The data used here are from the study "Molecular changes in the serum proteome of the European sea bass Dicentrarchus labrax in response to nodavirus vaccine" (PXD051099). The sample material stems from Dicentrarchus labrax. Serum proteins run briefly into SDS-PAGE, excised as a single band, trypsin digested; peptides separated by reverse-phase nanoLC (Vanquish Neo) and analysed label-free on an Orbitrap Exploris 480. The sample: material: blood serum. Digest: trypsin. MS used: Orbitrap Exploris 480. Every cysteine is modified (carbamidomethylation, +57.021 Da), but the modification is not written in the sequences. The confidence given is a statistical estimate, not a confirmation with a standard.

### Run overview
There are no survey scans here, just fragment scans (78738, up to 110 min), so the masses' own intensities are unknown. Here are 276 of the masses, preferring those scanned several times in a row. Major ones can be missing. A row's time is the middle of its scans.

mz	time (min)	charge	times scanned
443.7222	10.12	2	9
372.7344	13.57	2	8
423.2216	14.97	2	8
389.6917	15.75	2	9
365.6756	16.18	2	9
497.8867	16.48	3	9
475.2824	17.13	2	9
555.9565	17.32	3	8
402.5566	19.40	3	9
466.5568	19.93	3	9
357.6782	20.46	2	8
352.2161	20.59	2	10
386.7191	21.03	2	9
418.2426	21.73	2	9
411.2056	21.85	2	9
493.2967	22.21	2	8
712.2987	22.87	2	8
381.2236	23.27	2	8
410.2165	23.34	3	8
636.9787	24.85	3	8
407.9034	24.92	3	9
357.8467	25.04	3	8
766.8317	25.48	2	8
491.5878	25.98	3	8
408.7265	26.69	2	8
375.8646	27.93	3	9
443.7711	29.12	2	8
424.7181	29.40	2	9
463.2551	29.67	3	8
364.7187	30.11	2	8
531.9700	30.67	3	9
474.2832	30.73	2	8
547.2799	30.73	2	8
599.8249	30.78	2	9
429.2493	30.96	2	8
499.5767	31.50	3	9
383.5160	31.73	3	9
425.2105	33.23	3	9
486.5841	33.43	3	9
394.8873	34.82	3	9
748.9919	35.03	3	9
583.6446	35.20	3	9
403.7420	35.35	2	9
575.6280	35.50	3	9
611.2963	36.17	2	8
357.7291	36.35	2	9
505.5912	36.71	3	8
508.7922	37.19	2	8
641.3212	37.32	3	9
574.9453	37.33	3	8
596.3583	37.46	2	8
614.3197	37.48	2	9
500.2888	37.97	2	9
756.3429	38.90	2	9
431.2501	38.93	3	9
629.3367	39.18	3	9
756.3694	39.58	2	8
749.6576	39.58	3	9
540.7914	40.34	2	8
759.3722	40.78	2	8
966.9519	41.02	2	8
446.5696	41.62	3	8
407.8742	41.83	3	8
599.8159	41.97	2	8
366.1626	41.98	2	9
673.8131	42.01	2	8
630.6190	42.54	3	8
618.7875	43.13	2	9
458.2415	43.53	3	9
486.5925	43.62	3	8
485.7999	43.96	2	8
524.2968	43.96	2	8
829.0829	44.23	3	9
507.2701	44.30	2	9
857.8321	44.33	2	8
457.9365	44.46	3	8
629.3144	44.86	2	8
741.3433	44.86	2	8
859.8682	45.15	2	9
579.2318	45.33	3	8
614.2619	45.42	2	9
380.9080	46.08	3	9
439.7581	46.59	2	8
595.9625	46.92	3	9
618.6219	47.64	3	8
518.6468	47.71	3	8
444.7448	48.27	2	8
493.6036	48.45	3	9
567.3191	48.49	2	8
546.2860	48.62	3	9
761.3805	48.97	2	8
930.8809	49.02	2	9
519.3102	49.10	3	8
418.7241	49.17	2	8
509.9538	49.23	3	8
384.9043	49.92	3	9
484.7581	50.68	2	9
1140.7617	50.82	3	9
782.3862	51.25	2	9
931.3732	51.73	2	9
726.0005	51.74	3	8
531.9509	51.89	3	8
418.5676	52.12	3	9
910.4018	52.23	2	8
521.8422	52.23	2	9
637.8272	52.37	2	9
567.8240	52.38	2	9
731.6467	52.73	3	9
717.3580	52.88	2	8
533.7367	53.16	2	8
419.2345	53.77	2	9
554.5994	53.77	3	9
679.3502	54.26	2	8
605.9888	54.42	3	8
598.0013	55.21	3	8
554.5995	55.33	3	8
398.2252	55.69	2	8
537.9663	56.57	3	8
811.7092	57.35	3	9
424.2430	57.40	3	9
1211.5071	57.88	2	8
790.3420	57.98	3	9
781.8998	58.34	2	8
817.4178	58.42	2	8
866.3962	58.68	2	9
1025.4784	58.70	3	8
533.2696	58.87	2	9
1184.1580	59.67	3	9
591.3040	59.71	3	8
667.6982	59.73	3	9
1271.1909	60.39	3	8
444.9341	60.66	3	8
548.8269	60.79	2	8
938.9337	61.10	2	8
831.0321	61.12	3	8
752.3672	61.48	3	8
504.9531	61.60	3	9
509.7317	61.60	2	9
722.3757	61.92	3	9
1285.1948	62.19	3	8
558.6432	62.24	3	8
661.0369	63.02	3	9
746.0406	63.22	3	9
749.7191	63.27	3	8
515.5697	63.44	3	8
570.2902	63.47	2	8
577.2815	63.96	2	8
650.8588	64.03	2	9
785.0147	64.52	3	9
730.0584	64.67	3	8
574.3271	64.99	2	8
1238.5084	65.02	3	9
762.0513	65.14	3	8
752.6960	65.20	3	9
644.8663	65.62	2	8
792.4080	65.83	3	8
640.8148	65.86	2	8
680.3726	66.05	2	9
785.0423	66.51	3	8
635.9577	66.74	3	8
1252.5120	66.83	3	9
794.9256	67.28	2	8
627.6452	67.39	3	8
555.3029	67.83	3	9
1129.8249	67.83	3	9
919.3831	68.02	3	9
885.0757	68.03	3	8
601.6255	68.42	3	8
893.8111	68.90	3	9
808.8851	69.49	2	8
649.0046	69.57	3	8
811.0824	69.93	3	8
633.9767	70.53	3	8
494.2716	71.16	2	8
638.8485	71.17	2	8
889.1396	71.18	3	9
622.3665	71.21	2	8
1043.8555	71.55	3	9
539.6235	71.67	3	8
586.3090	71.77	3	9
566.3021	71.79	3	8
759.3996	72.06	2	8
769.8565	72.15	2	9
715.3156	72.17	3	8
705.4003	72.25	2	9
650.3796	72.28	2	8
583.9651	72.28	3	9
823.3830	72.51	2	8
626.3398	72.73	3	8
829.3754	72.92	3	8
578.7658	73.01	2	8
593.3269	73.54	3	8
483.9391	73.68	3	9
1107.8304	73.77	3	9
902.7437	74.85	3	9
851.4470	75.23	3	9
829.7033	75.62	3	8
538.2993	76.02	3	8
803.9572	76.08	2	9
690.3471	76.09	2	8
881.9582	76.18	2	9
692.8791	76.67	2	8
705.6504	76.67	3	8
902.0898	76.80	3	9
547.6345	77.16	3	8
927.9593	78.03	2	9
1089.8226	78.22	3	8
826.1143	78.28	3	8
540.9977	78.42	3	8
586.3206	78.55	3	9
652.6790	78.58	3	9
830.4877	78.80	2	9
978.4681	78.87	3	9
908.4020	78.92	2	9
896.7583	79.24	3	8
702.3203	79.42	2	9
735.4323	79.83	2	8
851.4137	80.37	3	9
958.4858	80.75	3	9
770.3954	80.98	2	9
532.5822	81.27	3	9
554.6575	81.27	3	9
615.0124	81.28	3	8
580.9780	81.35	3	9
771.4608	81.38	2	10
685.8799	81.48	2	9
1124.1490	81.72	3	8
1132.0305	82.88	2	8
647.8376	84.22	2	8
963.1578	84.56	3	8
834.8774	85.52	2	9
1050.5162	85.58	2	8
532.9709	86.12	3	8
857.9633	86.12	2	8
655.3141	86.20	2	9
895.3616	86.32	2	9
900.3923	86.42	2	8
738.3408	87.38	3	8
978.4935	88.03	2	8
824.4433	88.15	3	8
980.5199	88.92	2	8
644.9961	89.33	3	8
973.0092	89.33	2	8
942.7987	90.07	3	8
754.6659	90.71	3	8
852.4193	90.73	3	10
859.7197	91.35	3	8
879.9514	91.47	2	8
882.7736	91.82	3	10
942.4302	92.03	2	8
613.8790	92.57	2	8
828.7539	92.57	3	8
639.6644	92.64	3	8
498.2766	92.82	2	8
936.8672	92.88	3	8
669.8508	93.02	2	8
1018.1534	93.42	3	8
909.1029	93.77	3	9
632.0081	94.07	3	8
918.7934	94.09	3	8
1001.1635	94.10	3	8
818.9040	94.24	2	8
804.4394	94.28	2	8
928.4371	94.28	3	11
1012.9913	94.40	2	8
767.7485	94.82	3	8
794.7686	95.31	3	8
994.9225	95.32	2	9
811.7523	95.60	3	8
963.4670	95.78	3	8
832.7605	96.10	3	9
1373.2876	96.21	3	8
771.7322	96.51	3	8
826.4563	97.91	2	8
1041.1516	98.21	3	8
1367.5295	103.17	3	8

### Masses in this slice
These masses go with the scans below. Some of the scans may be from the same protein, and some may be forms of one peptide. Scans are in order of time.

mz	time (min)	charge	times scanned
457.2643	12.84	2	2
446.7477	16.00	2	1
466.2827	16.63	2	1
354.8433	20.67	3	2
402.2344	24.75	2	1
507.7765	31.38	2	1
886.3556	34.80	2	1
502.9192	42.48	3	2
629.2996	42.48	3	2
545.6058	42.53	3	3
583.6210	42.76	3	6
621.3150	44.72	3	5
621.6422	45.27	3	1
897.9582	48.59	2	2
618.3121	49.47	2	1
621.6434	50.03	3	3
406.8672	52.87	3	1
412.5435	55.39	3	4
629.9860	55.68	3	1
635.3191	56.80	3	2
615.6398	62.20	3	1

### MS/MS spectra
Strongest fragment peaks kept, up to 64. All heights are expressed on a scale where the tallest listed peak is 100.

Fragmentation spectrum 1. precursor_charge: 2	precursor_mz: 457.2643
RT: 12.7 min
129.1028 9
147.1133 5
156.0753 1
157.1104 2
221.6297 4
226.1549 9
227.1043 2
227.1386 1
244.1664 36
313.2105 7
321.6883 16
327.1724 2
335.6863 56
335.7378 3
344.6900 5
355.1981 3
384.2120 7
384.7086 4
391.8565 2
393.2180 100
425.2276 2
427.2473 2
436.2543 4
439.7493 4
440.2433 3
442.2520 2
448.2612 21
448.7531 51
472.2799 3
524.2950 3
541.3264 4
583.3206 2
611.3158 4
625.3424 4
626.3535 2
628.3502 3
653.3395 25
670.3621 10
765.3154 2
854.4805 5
Potential peptides:
* RREVEPK (confidence 99%)
Explained peaks: y1 +K = 147.11 | y2 +P = 244.17 | y4 +VE = 472.28 | b2 +RR = 313.21 | b3 +E = 442.25 | b4 +V = 541.33 | b5 +E = 670.36 | b5++ = 335.69 | b6++ +P = 384.21 | y1-H2O = 129.10 | y2-H2O = 226.15 | y2-NH3 = 227.14 | y3-H2O = 355.20 | b3-NH3 = 425.23 | b4-NH3 = 524.30 | b5-NH3 = 653.34 | b5-NH3++ = 327.17 | parent-H2O++ = 448.26 | parent-NH3++ = 448.75 | internal EP = 227.10

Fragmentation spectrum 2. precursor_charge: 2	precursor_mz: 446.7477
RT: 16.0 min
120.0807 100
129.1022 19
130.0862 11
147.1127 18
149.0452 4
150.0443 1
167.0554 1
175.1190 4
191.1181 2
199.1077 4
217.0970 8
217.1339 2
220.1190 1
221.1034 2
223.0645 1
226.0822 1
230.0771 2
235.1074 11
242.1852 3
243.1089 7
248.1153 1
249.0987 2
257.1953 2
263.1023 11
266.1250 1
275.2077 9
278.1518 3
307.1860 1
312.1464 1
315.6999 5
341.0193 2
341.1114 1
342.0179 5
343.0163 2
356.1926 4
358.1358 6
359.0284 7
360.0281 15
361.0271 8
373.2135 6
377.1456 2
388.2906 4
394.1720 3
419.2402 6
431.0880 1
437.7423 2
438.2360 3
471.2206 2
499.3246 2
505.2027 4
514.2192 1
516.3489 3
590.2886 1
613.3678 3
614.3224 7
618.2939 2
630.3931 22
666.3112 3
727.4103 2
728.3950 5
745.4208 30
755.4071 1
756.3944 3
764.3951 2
Potential peptides:
* FDNQLKK (confidence 99%)
Explained peaks: y1 +K = 147.11 | y2 +K = 275.21 | y3 +L = 388.29 | y4 +Q = 516.35 | y5 +N = 630.39 | y5++ = 315.70 | y6 +D = 745.42 | y6++ = 373.21 | b2 +FD = 263.10 | b3 +N = 377.15 | b4 +Q = 505.20 | b5 +L = 618.29 | y1-H2O = 129.10 | y1-NH3 = 130.09 | y2-H2O = 257.20 | y4-NH3 = 499.32 | y5-NH3 = 613.37 | y5-NH3++ = 307.19 | y6-H2O = 727.41 | y6-NH3 = 728.40 | a2 = 235.11 | a5 = 590.29 | parent-H2O++ = 437.74 | parent-NH3++ = 438.24 | internal DN = 230.08 | internal LK = 242.19 | internal NQ = 243.11 | internal NQL = 356.19 | internal DNQ = 358.14 | internal DNQL = 471.22 | F immonium = 120.08

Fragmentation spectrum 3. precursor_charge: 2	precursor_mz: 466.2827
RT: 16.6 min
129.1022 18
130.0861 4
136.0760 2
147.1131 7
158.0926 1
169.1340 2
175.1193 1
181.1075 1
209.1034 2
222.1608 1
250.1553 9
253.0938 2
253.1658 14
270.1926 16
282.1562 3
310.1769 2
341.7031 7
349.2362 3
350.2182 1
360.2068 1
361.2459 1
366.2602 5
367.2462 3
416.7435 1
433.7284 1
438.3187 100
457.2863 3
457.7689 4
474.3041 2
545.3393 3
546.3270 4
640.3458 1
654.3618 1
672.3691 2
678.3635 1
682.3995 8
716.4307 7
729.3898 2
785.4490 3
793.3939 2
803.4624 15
Potential peptides:
* KSGIGQTLK (confidence 99%)
Explained peaks: y1 +K = 147.11 | y3 +TL = 361.25 | y5 +GQ = 546.33 | y7 +GI = 716.43 | y8 +S = 803.46 | b7 = 672.37 | b8 +L = 785.45 | y1-H2O = 129.10 | y1-NH3 = 130.09 | b7-H2O = 654.36 | parent-NH3++ = 457.77

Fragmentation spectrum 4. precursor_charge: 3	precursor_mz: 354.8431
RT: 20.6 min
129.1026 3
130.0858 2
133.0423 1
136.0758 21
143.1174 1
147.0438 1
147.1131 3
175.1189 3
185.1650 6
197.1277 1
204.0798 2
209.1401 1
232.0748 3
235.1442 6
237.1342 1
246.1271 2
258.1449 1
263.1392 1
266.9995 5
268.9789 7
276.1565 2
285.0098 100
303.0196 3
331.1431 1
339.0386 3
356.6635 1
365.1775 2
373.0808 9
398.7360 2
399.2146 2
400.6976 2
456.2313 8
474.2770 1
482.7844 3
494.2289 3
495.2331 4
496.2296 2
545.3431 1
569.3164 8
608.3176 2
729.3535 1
Potential peptides:
* YVACLGSHR (confidence 99%)
Explained peaks: y1 +R = 175.12 | y3 +SH = 399.21 | y4 +G = 456.23 | y5 +L = 569.32 | y6 +C = 729.35 | y6++ = 365.18 | y7++ +A = 400.70 | b2 +YV = 263.14 | y5-H2O++ = 276.16 | y6-NH3++ = 356.66 | a2 = 235.14 | internal LGS = 258.14 | internal VAC = 331.14 | C(cam) immonium = 133.04 | Y immonium = 136.08

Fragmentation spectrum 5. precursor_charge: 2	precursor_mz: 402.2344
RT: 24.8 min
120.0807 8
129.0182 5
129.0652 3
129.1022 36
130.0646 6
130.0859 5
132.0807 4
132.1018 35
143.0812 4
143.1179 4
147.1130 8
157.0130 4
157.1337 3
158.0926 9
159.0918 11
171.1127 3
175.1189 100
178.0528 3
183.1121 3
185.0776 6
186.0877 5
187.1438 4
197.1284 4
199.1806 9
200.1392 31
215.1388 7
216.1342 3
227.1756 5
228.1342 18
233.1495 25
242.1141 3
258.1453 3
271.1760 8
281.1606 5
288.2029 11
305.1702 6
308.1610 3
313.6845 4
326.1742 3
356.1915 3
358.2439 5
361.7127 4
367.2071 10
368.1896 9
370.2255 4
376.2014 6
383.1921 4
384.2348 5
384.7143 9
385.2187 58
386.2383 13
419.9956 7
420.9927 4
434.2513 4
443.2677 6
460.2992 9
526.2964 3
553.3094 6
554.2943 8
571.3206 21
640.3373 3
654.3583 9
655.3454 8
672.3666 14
Potential peptides:
* KSGIGQTL (confidence 99%)
Explained peaks: y1 +L = 132.10 | y2 +T = 233.15 | b2 +KS = 216.13 | b4 +GI = 386.24 | b6 +GQ = 571.32 | b7 +T = 672.37 | y2-H2O = 215.14 | b6-H2O = 553.31 | b6-NH3 = 554.29 | b7-H2O = 654.36 | b7-NH3 = 655.35 | a4 = 358.24 | internal GIG = 228.13 | internal SGI = 258.15 | internal GIGQ = 356.19

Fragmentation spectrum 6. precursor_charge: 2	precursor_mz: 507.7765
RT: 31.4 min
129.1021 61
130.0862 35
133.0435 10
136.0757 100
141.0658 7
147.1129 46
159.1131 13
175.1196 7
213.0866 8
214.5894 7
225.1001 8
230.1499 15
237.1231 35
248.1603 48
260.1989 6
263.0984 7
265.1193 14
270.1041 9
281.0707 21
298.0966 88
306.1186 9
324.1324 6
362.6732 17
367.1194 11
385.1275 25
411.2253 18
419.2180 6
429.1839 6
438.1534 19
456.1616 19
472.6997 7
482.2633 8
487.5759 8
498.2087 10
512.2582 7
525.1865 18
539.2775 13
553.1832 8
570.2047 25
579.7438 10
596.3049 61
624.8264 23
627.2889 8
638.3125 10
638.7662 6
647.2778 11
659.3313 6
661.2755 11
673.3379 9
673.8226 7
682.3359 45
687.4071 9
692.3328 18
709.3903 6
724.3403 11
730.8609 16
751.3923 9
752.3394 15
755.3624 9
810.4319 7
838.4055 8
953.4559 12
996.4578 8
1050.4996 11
Potential peptides: none found

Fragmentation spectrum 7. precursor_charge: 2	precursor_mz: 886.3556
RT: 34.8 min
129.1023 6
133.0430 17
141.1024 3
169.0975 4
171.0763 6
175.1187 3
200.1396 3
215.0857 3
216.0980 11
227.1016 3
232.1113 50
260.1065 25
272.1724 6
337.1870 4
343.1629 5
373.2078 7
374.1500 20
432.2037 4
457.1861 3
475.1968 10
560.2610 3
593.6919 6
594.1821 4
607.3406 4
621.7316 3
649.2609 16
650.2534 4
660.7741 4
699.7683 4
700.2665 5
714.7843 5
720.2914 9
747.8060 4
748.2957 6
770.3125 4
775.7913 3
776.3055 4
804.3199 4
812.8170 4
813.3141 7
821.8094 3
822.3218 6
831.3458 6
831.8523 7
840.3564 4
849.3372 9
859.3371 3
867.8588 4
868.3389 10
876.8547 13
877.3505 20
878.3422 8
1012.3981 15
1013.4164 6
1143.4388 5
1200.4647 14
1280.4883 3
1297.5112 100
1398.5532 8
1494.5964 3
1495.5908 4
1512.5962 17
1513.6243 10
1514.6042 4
Potential peptides:
* CVNTPGMYECQCPR (confidence 99%)
Explained peaks: y1 +R = 175.12 | y2 +P = 272.17 | y3 +C = 432.20 | y4 +Q = 560.26 | y5 +C = 720.29 | y6 +E = 849.34 | y7 +Y = 1012.40 | y8 +M = 1143.44 | y9 +G = 1200.46 | y10 +P = 1297.51 | y10++ = 649.26 | y11 +T = 1398.55 | y12 +N = 1512.60 | b2 +CV = 260.11 | b3 +N = 374.15 | b4 +T = 475.20 | y10-NH3 = 1280.49 | y12-H2O = 1494.60 | y12-NH3 = 1495.59 | y12-H2O++ = 747.81 | y12-NH3++ = 748.30 | b4-H2O = 457.19 | a1 = 133.04 | a2 = 232.11 | parent-H2O++ = 877.35 | internal NT = 216.10

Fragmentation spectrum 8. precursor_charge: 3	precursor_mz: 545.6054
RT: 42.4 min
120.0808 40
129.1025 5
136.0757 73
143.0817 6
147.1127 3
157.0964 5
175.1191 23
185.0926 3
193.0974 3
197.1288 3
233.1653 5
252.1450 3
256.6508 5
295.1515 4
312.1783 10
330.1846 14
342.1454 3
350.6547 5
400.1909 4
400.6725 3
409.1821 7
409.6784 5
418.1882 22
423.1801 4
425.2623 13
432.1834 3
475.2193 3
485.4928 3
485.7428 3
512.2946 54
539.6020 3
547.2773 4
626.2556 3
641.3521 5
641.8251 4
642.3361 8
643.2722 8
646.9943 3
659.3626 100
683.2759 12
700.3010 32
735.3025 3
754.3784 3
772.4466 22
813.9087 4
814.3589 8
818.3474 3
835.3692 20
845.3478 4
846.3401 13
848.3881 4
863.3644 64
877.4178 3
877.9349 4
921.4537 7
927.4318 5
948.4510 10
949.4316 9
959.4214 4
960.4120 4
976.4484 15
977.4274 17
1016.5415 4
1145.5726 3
Potential peptides:
* QDRQDGYIFSLHR (confidence 99%)
Explained peaks: y1 +R = 175.12 | y2 +H = 312.18 | y3 +L = 425.26 | y4 +S = 512.29 | y4++ = 256.65 | y5 +F = 659.36 | y5++ = 330.18 | y6 +I = 772.45 | b3 +QDR = 400.19 | b6 +QDG = 700.30 | b6++ = 350.65 | b7 +Y = 863.36 | b7++ = 432.18 | b8 +I = 976.45 | y2-NH3 = 295.15 | y5-H2O = 641.35 | y5-NH3 = 642.34 | b5-NH3 = 626.26 | b6-NH3 = 683.28 | b7-H2O = 845.35 | b7-NH3 = 846.34 | b7-H2O++ = 423.18 | b8-NH3 = 959.42 | a7 = 835.37 | a8 = 948.45 | parent-H2O+++ = 539.60 | F immonium = 120.08 | Y immonium = 136.08

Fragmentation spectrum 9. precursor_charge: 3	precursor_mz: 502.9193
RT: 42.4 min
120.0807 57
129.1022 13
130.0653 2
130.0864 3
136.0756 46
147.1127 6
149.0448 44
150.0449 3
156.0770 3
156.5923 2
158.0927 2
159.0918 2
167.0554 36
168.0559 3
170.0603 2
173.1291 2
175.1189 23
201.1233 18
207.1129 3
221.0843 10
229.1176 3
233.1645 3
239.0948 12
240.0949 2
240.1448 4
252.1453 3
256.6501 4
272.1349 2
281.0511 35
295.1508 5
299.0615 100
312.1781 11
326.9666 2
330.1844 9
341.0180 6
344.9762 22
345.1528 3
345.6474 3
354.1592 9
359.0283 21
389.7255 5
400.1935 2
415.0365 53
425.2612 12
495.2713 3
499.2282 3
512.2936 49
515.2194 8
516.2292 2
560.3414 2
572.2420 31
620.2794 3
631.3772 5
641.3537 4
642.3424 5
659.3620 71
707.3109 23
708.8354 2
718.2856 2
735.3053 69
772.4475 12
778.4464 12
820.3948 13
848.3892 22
Relative to scan 8, the neutral mass is about 128.06 Da lighter. Shared peaks include that scan's y1, y2, y3, y4, y4++, y5, y5++ and y6. Moved by the same mass: scan 8's b3 to 272.13 (b2 here), b6 to 572.24 (b5 here), b7 to 735.31 (b6 here), b8 to 848.39 (b7 here).
Potential peptides:
* DRQDGYIFSLHR (confidence 99%)
Explained peaks: y1 +R = 175.12 | y2 +H = 312.18 | y2++ = 156.59 | y3 +L = 425.26 | y4 +S = 512.29 | y4++ = 256.65 | y5 +F = 659.36 | y5++ = 330.18 | y6 +I = 772.45 | b2 +DR = 272.13 | b3 +Q = 400.19 | b4 +D = 515.22 | b5 +G = 572.24 | b6 +Y = 735.31 | b7 +I = 848.39 | y1-NH3 = 158.09 | y2-NH3 = 295.15 | y4-NH3 = 495.27 | y5-H2O = 641.35 | b6-NH3 = 718.29 | a6 = 707.31 | a7 = 820.39 | internal SL-CO = 173.13 | internal SL = 201.12 | F immonium = 120.08 | Y immonium = 136.08

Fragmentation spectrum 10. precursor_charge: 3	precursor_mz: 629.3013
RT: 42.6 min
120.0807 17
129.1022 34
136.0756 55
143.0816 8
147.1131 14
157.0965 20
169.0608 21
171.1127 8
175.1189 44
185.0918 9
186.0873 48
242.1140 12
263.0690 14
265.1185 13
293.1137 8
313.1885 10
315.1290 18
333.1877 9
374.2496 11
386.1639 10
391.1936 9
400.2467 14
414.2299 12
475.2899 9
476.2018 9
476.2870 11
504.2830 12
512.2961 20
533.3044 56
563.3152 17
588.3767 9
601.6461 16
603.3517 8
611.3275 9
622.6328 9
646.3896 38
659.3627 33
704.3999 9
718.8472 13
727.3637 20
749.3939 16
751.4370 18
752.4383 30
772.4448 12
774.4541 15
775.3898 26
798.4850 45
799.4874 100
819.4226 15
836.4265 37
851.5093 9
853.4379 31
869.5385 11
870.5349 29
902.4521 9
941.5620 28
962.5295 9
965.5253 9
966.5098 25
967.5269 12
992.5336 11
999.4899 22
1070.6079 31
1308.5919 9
Potential peptides:
* INQDRQDGYIFSLHR and an aluminium ion in place of three protons (+23.958 Da), position not fixed by the fragments (confidence 40%)
Explained peaks: y1 +R = 175.12 | y4 +SLH = 512.30 | y5 +F = 659.36 | y6 +I = 772.44 | y8 +GY = 992.53 | b8++ = 476.20 | F immonium = 120.08 | Y immonium = 136.08

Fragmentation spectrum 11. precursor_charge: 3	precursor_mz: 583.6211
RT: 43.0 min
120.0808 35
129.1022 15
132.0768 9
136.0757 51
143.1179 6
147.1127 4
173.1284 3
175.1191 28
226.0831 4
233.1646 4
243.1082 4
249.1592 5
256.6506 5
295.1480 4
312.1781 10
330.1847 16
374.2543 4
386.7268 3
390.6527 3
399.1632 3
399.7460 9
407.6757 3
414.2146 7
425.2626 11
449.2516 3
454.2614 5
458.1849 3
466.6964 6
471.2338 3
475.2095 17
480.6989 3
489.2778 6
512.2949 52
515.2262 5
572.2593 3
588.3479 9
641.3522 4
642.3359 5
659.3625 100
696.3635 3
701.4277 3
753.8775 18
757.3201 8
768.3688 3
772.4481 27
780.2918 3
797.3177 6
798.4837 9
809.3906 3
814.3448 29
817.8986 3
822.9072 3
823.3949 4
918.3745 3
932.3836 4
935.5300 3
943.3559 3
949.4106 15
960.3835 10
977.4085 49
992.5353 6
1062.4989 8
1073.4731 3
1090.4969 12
Relative to scan 8, the neutral mass is about 114.05 Da heavier. Recurring here: that scan's y1, y2, y3, y4, y4++, y5, y5++ and y6. Moved by the same mass, divided by the ion's charge: that scan's b6 to 814.34 (b7 here), b6++ to 407.68 (b7++ here), b7 to 977.41 (b8 here), b8 to 1090.50 (b9 here).
Potential peptides:
* NQDRQDGYIFSLHR (confidence 99%)
Explained peaks: y1 +R = 175.12 | y2 +H = 312.18 | y3 +L = 425.26 | y4 +S = 512.29 | y4++ = 256.65 | y5 +F = 659.36 | y5++ = 330.18 | y6 +I = 772.45 | y6++ = 386.73 | y8 +GY = 992.54 | y11++ +RQD = 696.36 | y12++ +D = 753.88 | y13++ +Q = 817.90 | b2 +NQ = 243.11 | b6 = 757.32 | b7 +G = 814.34 | b7++ = 407.68 | b8 +Y = 977.41 | b9 +I = 1090.50 | y2-NH3 = 295.15 | y5-H2O = 641.35 | y5-NH3 = 642.34 | y13-NH3++ = 809.39 | b2-NH3 = 226.08 | b7-NH3 = 797.32 | b7-NH3++ = 399.16 | b8-NH3 = 960.38 | b8-NH3++ = 480.70 | b9-NH3 = 1073.47 | a8 = 949.41 | a9 = 1062.50 | F immonium = 120.08 | Y immonium = 136.08

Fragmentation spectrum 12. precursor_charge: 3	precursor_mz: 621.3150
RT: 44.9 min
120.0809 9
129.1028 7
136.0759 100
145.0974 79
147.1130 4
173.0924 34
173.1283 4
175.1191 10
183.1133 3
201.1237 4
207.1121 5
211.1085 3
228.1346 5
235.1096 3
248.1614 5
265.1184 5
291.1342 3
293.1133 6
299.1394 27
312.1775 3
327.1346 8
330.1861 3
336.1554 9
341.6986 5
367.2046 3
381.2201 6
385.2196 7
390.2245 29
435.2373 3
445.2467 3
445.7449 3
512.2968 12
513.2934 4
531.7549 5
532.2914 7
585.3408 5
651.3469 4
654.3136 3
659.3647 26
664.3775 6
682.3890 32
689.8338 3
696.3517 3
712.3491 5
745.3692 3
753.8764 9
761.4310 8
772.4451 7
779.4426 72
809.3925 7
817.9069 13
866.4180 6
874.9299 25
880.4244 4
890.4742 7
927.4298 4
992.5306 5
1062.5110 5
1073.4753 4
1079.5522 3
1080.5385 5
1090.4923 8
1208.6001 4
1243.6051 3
Against scan 11, this peptide measures about 113.08 Da heavier. Shared peaks include that scan's y2, y4, y5, y5++, y6, y8, y12++ and y13++. Moved by the same mass: that scan's b7 to 927.43 (b8 here), b8 to 1090.49 (b9 here).
Potential peptides:
* INQDRQDGYIFSLHR (confidence 99%)
Explained peaks: y1 +R = 175.12 | y2 +H = 312.18 | y4 +SL = 512.30 | y5 +F = 659.36 | y5++ = 330.19 | y6 +I = 772.45 | y8 +GY = 992.53 | y12++ = 753.88 | y13++ +Q = 817.91 | y14++ +N = 874.93 | b2 +IN = 228.13 | b8 = 927.43 | b9 +Y = 1090.49 | y12-NH3++ = 745.37 | y13-NH3++ = 809.39 | y14-NH3++ = 866.42 | b2-NH3 = 211.11 | b9-NH3 = 1073.48 | F immonium = 120.08 | Y immonium = 136.08

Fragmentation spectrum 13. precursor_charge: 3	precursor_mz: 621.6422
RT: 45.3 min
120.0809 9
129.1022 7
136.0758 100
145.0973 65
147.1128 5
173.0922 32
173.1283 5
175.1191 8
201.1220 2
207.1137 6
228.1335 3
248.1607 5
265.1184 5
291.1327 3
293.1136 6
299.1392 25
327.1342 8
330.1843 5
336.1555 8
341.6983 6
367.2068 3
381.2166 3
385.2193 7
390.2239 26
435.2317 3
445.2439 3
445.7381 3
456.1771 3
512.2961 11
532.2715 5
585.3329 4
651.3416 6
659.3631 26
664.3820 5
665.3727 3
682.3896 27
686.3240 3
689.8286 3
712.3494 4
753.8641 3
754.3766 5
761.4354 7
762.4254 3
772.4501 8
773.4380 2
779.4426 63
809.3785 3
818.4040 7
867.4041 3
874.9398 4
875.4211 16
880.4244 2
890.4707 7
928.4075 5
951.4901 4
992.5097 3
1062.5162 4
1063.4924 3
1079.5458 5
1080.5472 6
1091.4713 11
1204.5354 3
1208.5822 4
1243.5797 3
Against scan 12, the neutral mass is about 0.98 Da heavier. Recurring here: that scan's b2, y1, y4, y5, y5++ and y6. Shifted by that mass, divided by the ion's charge: scan 12's b8 to 928.41, b9 to 1091.47, y12++ to 754.38, y13++ to 818.40, y14++ to 875.42.
Potential peptides:
* INQDRQ[+0.9840]DGYIFSLHR (confidence 70%)
* INQ[+0.9840]DRQDGYIFSLHR (confidence 25%)
Same sequence; the site is what is uncertain.
Explained peaks for the leading candidate: y1 +R = 175.12 | y4 +SLH = 512.30 | y5 +F = 659.36 | y5++ = 330.18 | y6 +I = 772.45 | y12++ = 754.38 | y13++ +Q = 818.40 | y14++ +N = 875.42 | b2 +IN = 228.13 | b8 = 928.41 | b9 +Y = 1091.47 | b10 +I = 1204.54 | y13-H2O++ = 809.38 | F immonium = 120.08 | Y immonium = 136.08

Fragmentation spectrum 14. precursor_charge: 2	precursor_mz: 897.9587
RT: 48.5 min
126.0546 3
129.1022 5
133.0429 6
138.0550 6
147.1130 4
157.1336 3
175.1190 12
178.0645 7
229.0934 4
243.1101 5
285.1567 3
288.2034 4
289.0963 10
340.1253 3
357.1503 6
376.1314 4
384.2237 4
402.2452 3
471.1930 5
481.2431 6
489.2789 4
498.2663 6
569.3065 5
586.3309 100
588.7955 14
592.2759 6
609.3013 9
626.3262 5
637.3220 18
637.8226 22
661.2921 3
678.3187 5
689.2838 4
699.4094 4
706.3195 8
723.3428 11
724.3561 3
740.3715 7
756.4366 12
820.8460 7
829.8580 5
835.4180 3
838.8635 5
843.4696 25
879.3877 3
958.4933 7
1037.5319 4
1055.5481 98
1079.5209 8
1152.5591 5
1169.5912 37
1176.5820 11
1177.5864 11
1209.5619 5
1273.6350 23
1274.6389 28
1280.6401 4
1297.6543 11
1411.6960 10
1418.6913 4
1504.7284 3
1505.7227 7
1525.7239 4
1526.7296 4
Potential peptides:
* VGINNQNPDSGIPSNLR (confidence 99%)
Explained peaks: y1 +R = 175.12 | y2 +L = 288.20 | y3 +N = 402.25 | y4 +S = 489.28 | y5 +P = 586.33 | y6 +I = 699.41 | y7 +G = 756.44 | y8 +S = 843.47 | y9 +D = 958.49 | y10 +P = 1055.55 | y11 +N = 1169.59 | y12 +Q = 1297.65 | y13 +N = 1411.70 | y14 +N = 1525.72 | b4 = 384.22 | b5 +N = 498.27 | b6 +Q = 626.33 | b7 +N = 740.37 | y5-NH3 = 569.31 | y10-H2O = 1037.53 | y11-NH3 = 1152.56 | b5-NH3 = 481.24 | b6-NH3 = 609.30 | b7-NH3 = 723.34 | a2 = 129.10 | internal NN = 229.09 | internal NQ = 243.11 | internal GIN = 285.16 | internal NNQ = 357.15 | internal NNQN = 471.19 | y14 iso1 = 1526.73

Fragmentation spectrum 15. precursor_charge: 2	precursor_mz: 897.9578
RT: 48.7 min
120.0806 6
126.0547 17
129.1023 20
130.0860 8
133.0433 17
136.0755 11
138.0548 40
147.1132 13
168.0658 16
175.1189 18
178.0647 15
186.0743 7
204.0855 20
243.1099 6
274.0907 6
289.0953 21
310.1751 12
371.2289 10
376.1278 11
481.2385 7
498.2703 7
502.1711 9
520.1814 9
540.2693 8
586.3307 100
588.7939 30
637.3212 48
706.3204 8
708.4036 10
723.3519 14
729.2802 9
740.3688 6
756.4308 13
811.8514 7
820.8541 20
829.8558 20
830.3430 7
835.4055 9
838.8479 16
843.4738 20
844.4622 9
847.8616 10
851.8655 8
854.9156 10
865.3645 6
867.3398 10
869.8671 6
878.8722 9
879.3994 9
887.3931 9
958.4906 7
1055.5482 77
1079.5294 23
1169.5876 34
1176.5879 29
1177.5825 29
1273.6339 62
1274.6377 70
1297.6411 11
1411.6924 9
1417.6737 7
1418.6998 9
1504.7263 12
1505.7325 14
Same precursor as scan 14 and at about the same time. Shared peaks include that scan's y5, y7, y8, y9, y10, y11, y12 and y13.
Potential peptides:
* VGINNQNPDSGIPSNLR (confidence 99%)
Explained peaks: y1 +R = 175.12 | y5 = 586.33 | y7 +GI = 756.43 | y8 +S = 843.47 | y9 +D = 958.49 | y10 +P = 1055.55 | y11 +N = 1169.59 | y12 +Q = 1297.64 | y13 +N = 1411.69 | b5 = 498.27 | b7 +QN = 740.37 | b5-NH3 = 481.24 | b7-NH3 = 723.35 | a2 = 129.10

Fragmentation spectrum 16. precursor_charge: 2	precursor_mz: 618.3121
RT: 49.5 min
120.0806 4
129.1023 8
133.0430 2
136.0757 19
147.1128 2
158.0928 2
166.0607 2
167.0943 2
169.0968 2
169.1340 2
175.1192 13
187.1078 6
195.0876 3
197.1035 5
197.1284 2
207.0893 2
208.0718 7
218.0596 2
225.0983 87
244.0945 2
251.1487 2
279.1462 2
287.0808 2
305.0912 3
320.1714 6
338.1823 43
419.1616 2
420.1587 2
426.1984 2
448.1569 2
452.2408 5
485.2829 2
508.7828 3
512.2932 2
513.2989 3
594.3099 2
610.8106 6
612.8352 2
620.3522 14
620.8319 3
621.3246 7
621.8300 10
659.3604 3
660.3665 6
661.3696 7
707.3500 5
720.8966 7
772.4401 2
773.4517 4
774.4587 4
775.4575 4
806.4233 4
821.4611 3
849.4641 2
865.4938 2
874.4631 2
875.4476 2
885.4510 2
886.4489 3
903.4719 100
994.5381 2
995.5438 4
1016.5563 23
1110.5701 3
Compared with scan 9, this peptide measures about 271.13 Da lighter. Recurring here: scan 9's y1, y4, y5 and y6. Moved by the same mass: scan 9's b4 to 244.09 (b2 here).
Potential peptides:
* QDGYIFSLHR (confidence 90%)
Explained peaks: y1 +R = 175.12 | y4 +SLH = 512.29 | y5 +F = 659.36 | y6 +I = 772.44 | b2 +QD = 244.09 | y1-NH3 = 158.09 | F immonium = 120.08 | Y immonium = 136.08

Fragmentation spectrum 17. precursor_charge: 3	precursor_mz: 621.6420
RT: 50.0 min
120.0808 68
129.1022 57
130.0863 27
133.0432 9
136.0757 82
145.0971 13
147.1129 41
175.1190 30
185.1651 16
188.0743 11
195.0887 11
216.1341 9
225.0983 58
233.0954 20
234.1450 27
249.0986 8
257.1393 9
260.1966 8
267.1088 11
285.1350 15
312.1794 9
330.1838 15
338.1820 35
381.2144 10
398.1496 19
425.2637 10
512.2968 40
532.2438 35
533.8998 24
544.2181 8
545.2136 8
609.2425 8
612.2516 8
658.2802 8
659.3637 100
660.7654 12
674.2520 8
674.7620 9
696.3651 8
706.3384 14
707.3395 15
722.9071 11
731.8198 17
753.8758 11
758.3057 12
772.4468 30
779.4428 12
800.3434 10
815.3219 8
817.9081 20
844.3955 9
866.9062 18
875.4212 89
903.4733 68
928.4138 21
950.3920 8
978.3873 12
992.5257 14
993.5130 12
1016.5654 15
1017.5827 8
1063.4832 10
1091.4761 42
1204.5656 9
Compared with scan 12, this peptide measures about 0.98 Da heavier. Recurring here: that scan's y2, y4, y5, y5++, y6, y8, y12++ and y13++. Shifted by that mass, divided by the ion's charge: scan 12's b8 to 928.41, b9 to 1091.48, y14++ to 875.42.
Potential peptides:
* IN[+0.9840]QDRQDGYIFSLHR (confidence 98%)
Explained peaks: y1 +R = 175.12 | y2 +H = 312.18 | y3 +L = 425.26 | y4 +S = 512.30 | y5 +F = 659.36 | y5++ = 330.18 | y6 +I = 772.45 | y8 +GY = 992.53 | y11++ +RQD = 696.37 | y12++ +D = 753.88 | y13++ +Q = 817.91 | y14++ +N[+0.9840] = 875.42 | b8 = 928.41 | b9 +Y = 1091.48 | b10 +I = 1204.57 | y14-NH3++ = 866.91 | a9 = 1063.48 | internal SLH = 338.18 | F immonium = 120.08 | Y immonium = 136.08

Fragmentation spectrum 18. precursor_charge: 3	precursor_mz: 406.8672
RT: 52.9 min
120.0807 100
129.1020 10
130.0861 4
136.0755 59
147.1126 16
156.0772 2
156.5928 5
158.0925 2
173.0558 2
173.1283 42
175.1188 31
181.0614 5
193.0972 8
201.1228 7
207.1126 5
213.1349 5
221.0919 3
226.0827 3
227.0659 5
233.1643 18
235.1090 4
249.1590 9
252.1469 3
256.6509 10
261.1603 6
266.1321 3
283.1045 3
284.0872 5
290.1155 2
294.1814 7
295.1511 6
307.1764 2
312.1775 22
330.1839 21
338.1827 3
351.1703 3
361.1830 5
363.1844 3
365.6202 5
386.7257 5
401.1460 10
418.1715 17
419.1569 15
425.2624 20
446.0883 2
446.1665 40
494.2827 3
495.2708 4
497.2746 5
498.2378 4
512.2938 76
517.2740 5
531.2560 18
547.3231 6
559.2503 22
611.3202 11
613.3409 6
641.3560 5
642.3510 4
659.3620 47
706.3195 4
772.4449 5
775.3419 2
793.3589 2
Compared with scan 16, this peptide measures about 17.03 Da lighter. Shared peaks include scan 16's y1, y4, y5 and y6. Moved by the same mass: that scan's b2 to 227.07.
Potential peptides:
* [-17.0265]-QDGYIFSLHR (confidence 99%)
Explained peaks: y1 +R = 175.12 | y2 +H = 312.18 | y2++ = 156.59 | y3 +L = 425.26 | y3++ = 213.13 | y4 +S = 512.29 | y4++ = 256.65 | y5 +F = 659.36 | y5++ = 330.18 | y6 +I = 772.44 | y6++ = 386.73 | b2 +[-17.0265]-QD = 227.07 | b3 +G = 284.09 | y1-NH3 = 158.09 | y2-NH3 = 295.15 | y4-H2O = 494.28 | y4-NH3 = 495.27 | y5-H2O = 641.36 | internal DG = 173.06 | internal SL-CO = 173.13 | internal GY-CO = 193.10 | internal SL = 201.12 | internal FS-CO = 207.11 | internal GY = 221.09 | internal IF-CO = 233.16 | internal FS = 235.11 | internal IF = 261.16 | internal SLH = 338.18 | F immonium = 120.08 | Y immonium = 136.08

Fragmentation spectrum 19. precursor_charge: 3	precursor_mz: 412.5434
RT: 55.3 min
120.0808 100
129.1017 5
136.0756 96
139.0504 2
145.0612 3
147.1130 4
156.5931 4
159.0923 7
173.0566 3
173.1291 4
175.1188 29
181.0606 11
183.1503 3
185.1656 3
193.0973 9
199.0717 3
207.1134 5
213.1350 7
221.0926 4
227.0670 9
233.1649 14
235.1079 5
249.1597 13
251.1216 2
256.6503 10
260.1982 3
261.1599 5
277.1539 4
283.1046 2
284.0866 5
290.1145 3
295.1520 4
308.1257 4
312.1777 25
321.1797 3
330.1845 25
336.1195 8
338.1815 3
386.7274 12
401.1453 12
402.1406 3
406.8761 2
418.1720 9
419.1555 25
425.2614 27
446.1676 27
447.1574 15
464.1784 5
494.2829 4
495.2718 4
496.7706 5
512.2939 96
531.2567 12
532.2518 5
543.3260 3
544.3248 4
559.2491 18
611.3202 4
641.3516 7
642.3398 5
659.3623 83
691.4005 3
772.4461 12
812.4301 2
The same neutral mass as scan 16, in a different charge state, but 6 min later. The peaks in common include scan 16's y1, y4, y5 and y6.
Potential peptides:
* QDGYIFSLHR (confidence 99%)
Explained peaks: y1 +R = 175.12 | y2 +H = 312.18 | y2++ = 156.59 | y3 +L = 425.26 | y3++ = 213.14 | y4 +S = 512.29 | y4++ = 256.65 | y5 +F = 659.36 | y5++ = 330.18 | y6 +I = 772.45 | y6++ = 386.73 | y8++ +GY = 496.77 | b4 = 464.18 | b9++ = 531.26 | y2-NH3 = 295.15 | y4-H2O = 494.28 | y4-NH3 = 495.27 | y5-H2O = 641.35 | y5-NH3 = 642.34 | y5-H2O++ = 321.18 | b2-NH3 = 227.07 | b3-H2O = 283.10 | b3-NH3 = 284.09 | b4-H2O = 446.17 | b5-H2O = 559.25 | internal DG-CO = 145.06 | internal DG = 173.06 | internal GY-CO = 193.10 | internal FS-CO = 207.11 | internal GY = 221.09 | internal IF-CO = 233.16 | internal FS = 235.11 | internal YI-CO = 249.16 | internal IF = 261.16 | internal YI = 277.15 | internal DGY = 336.12 | internal SLH = 338.18 | F immonium = 120.08 | Y immonium = 136.08

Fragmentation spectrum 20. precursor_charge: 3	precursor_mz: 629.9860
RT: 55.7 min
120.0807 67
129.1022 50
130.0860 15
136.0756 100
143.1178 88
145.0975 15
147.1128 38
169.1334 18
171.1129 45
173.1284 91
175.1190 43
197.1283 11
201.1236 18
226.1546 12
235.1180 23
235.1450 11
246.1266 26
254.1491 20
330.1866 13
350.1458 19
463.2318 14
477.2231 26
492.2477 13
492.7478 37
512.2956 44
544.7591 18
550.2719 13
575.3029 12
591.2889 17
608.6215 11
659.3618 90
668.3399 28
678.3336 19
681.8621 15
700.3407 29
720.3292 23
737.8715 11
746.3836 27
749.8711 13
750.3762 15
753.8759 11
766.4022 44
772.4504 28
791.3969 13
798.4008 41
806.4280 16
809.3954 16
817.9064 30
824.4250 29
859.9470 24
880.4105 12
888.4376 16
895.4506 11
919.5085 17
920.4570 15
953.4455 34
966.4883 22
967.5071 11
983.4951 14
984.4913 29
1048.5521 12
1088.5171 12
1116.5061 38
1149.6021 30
Compared with scan 12, the neutral mass is about 26.01 Da heavier. Shared peaks include scan 12's y1, y4, y5, y5++, y6, y12++ and y13++. Moved by the same mass: scan 12's b2 to 254.15, b8 to 953.45, b9 to 1116.51.
Potential peptides:
* [+26.0157]-INQDRQDGYIFSLHR (confidence 85%)
Explained peaks: y1 +R = 175.12 | y4 +SLH = 512.30 | y5 +F = 659.36 | y5++ = 330.19 | y6 +I = 772.45 | y12++ = 753.88 | y13++ +Q = 817.91 | b2 +[+26.0157]-IN = 254.15 | b8 = 953.45 | b8++ = 477.22 | b9 +Y = 1116.51 | y13-NH3++ = 809.40 | a2 = 226.15 | a9 = 1088.52 | F immonium = 120.08 | Y immonium = 136.08

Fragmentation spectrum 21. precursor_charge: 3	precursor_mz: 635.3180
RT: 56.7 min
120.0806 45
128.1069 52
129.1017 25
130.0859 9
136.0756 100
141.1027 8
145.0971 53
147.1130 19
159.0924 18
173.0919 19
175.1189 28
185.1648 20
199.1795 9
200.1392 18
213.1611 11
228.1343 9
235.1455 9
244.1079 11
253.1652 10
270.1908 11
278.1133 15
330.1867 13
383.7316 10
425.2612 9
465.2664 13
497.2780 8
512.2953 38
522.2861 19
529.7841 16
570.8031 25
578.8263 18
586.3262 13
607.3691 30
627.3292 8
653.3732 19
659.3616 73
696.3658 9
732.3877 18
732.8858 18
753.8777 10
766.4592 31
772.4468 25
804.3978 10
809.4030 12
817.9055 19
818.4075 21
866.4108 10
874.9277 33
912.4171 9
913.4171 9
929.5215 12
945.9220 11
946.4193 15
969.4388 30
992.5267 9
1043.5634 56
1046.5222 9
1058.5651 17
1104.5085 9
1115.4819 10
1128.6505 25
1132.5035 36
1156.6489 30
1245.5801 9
Against scan 12, this peptide measures about 42.01 Da heavier. The peaks in common include scan 12's y4, y5, y5++, y6, y8, y12++, y13++ and y14++. Moved by the same mass: scan 12's b8 to 969.44, b9 to 1132.50.
Potential peptides:
* [+42.0106]-INQDRQDGYIFSLHR (confidence 85%)
Explained peaks: y1 +R = 175.12 | y3 +LH = 425.26 | y4 +S = 512.30 | y5 +F = 659.36 | y5++ = 330.19 | y6 +I = 772.45 | y8 +GY = 992.53 | y11++ +RQD = 696.37 | y12++ +D = 753.88 | y13++ +Q = 817.91 | y14++ +N = 874.93 | b7 = 912.42 | b8 +G = 969.44 | b9 +Y = 1132.50 | b10 +I = 1245.58 | y14-NH3++ = 866.41 | b9-NH3 = 1115.48 | a1 = 128.11 | a9 = 1104.51 | F immonium = 120.08 | Y immonium = 136.08 | y13++ iso1 = 818.41 | b7 iso1 = 913.42

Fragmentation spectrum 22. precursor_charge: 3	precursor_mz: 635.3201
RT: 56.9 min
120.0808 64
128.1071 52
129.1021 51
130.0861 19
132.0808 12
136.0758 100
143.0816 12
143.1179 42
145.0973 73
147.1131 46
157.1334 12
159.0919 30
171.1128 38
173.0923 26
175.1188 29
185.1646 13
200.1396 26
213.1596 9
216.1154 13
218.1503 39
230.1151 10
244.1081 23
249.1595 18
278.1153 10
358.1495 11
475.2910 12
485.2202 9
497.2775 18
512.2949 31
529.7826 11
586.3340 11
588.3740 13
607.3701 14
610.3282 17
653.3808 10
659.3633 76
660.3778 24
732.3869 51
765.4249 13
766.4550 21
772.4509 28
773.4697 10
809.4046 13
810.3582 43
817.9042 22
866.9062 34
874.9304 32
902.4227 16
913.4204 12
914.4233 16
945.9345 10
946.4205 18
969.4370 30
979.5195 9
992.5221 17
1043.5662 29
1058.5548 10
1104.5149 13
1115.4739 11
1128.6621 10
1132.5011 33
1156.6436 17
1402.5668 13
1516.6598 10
Same precursor as scan 21 and at about the same time. Shared peaks include scan 21's b9, y1, y4, y5, y6, y8, y13++ and y14++.
Potential peptides:
* [+42.0106]-INQDRQDGYIFSLHR (confidence 90%)
Explained peaks: y1 +R = 175.12 | y4 +SLH = 512.29 | y5 +F = 659.36 | y6 +I = 772.45 | y8 +GY = 992.52 | y13++ = 817.90 | y14++ +N = 874.93 | b8 = 969.44 | b8++ = 485.22 | b9 +Y = 1132.50 | b9-NH3 = 1115.47 | a1 = 128.11 | F immonium = 120.08 | Y immonium = 136.08

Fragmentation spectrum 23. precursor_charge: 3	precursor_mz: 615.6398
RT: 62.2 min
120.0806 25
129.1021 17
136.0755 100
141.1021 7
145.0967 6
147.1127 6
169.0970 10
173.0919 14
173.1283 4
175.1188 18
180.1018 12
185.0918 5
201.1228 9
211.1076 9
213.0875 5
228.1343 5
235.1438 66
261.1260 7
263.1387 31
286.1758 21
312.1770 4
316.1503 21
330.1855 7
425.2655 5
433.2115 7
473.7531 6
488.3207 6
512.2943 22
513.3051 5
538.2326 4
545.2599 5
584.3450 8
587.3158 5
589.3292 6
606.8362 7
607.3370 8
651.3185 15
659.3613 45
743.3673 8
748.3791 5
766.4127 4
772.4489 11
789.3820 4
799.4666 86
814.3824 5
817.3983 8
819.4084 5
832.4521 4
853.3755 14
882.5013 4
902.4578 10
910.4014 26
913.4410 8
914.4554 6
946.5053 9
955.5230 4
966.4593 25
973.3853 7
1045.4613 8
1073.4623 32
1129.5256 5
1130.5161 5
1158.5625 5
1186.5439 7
Potential peptides:
* INQ[-17.0265]DRQDGYIFSLHR (confidence 35%)
* INQDRQ[-17.0265]DGYIFSLHR (confidence 30%)
* IN[-17.0265]QDRQDGYIFSLHR (confidence 5%)
Same sequence; the site is what is uncertain.
Explained peaks for the leading candidate: y1 +R = 175.12 | y2 +H = 312.18 | y3 +L = 425.27 | y4 +S = 512.29 | y5 +F = 659.36 | y5++ = 330.19 | y6 +I = 772.45 | b2 +IN = 228.13 | b7 = 853.38 | b8 +G = 910.40 | b9 +Y = 1073.46 | b10 +I = 1186.54 | b2-NH3 = 211.11 | F immonium = 120.08 | Y immonium = 136.08

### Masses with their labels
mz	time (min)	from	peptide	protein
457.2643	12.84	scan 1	RREVEPK	Apolipoprotein M (A0A8P4K9X0)
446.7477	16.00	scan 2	FDNQLKK	Apolipoprotein M (A0A8P4K9X0)
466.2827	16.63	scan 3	KSGIGQTLK	UPAR/Ly6 domain-containing protein (A0A8C4GP85)
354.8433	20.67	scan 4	YVACLGSHR	pros1
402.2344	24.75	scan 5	KSGIGQTL	UPAR/Ly6 domain-containing protein (A0A8C4GP85)
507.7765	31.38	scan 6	unknown	-
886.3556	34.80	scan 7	CVNTPGMYECQCPR	pros1
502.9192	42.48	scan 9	DRQDGYIFSLHR	Cystatin fetuin-B-type domain-containing protein (A0A8P4G3X5)
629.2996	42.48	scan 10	INQDRQDGYIFSLHR plus an aluminium ion in place of three protons (+23.958 Da), site not determined (only a guess)	Cystatin fetuin-B-type domain-containing protein (A0A8P4G3X5), if the peptide is right
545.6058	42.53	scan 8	QDRQDGYIFSLHR	Cystatin fetuin-B-type domain-containing protein (A0A8P4G3X5)
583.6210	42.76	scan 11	NQDRQDGYIFSLHR	Cystatin fetuin-B-type domain-containing protein (A0A8P4G3X5)
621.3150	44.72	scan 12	INQDRQDGYIFSLHR	Cystatin fetuin-B-type domain-containing protein (A0A8P4G3X5)
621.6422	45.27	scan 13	INQDRQ[+0.9840]DGYIFSLHR (site uncertain)	Cystatin fetuin-B-type domain-containing protein (A0A8P4G3X5)
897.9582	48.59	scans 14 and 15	VGINNQNPDSGIPSNLR	pros1
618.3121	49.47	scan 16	QDGYIFSLHR	Cystatin fetuin-B-type domain-containing protein (A0A8P4G3X5)
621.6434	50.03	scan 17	IN[+0.9840]QDRQDGYIFSLHR	Cystatin fetuin-B-type domain-containing protein (A0A8P4G3X5)
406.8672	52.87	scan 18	[-17.0265]-QDGYIFSLHR	Cystatin fetuin-B-type domain-containing protein (A0A8P4G3X5)
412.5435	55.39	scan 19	QDGYIFSLHR	Cystatin fetuin-B-type domain-containing protein (A0A8P4G3X5)
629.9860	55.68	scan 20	[+26.0157]-INQDRQDGYIFSLHR	Cystatin fetuin-B-type domain-containing protein (A0A8P4G3X5)
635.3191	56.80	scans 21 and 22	[+42.0106]-INQDRQDGYIFSLHR	Cystatin fetuin-B-type domain-containing protein (A0A8P4G3X5)
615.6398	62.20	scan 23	INQ[-17.0265]DRQDGYIFSLHR (only a guess)	Cystatin fetuin-B-type domain-containing protein (A0A8P4G3X5), if the peptide is right

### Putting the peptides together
- Scans 1 and 2: 2 peptides of Apolipoprotein M (A0A8P4K9X0). These scans cover residues 134-140 and 150-156 of its 200 residues.
- Scans 3 and 5: 2 peptides of UPAR/Ly6 domain-containing protein (A0A8C4GP85). These scans cover residues 77-85 of its 89 residues.
- Scans 4, 7, 14 and 15: 3 peptides of Vitamin K-dependent protein S (pros1, A0A8C4EA58). These scans cover residues 86-111 and 216-229 of its 679 residues.
- Scans 8, 9, 11, 12, 13, 16, 17, 18, 19, 20, 21 and 22: 5 peptides of Cystatin fetuin-B-type domain-containing protein (A0A8P4G3X5). These scans cover residues 49-63 of its 508 residues. Scans 10 and 23 may belong here too.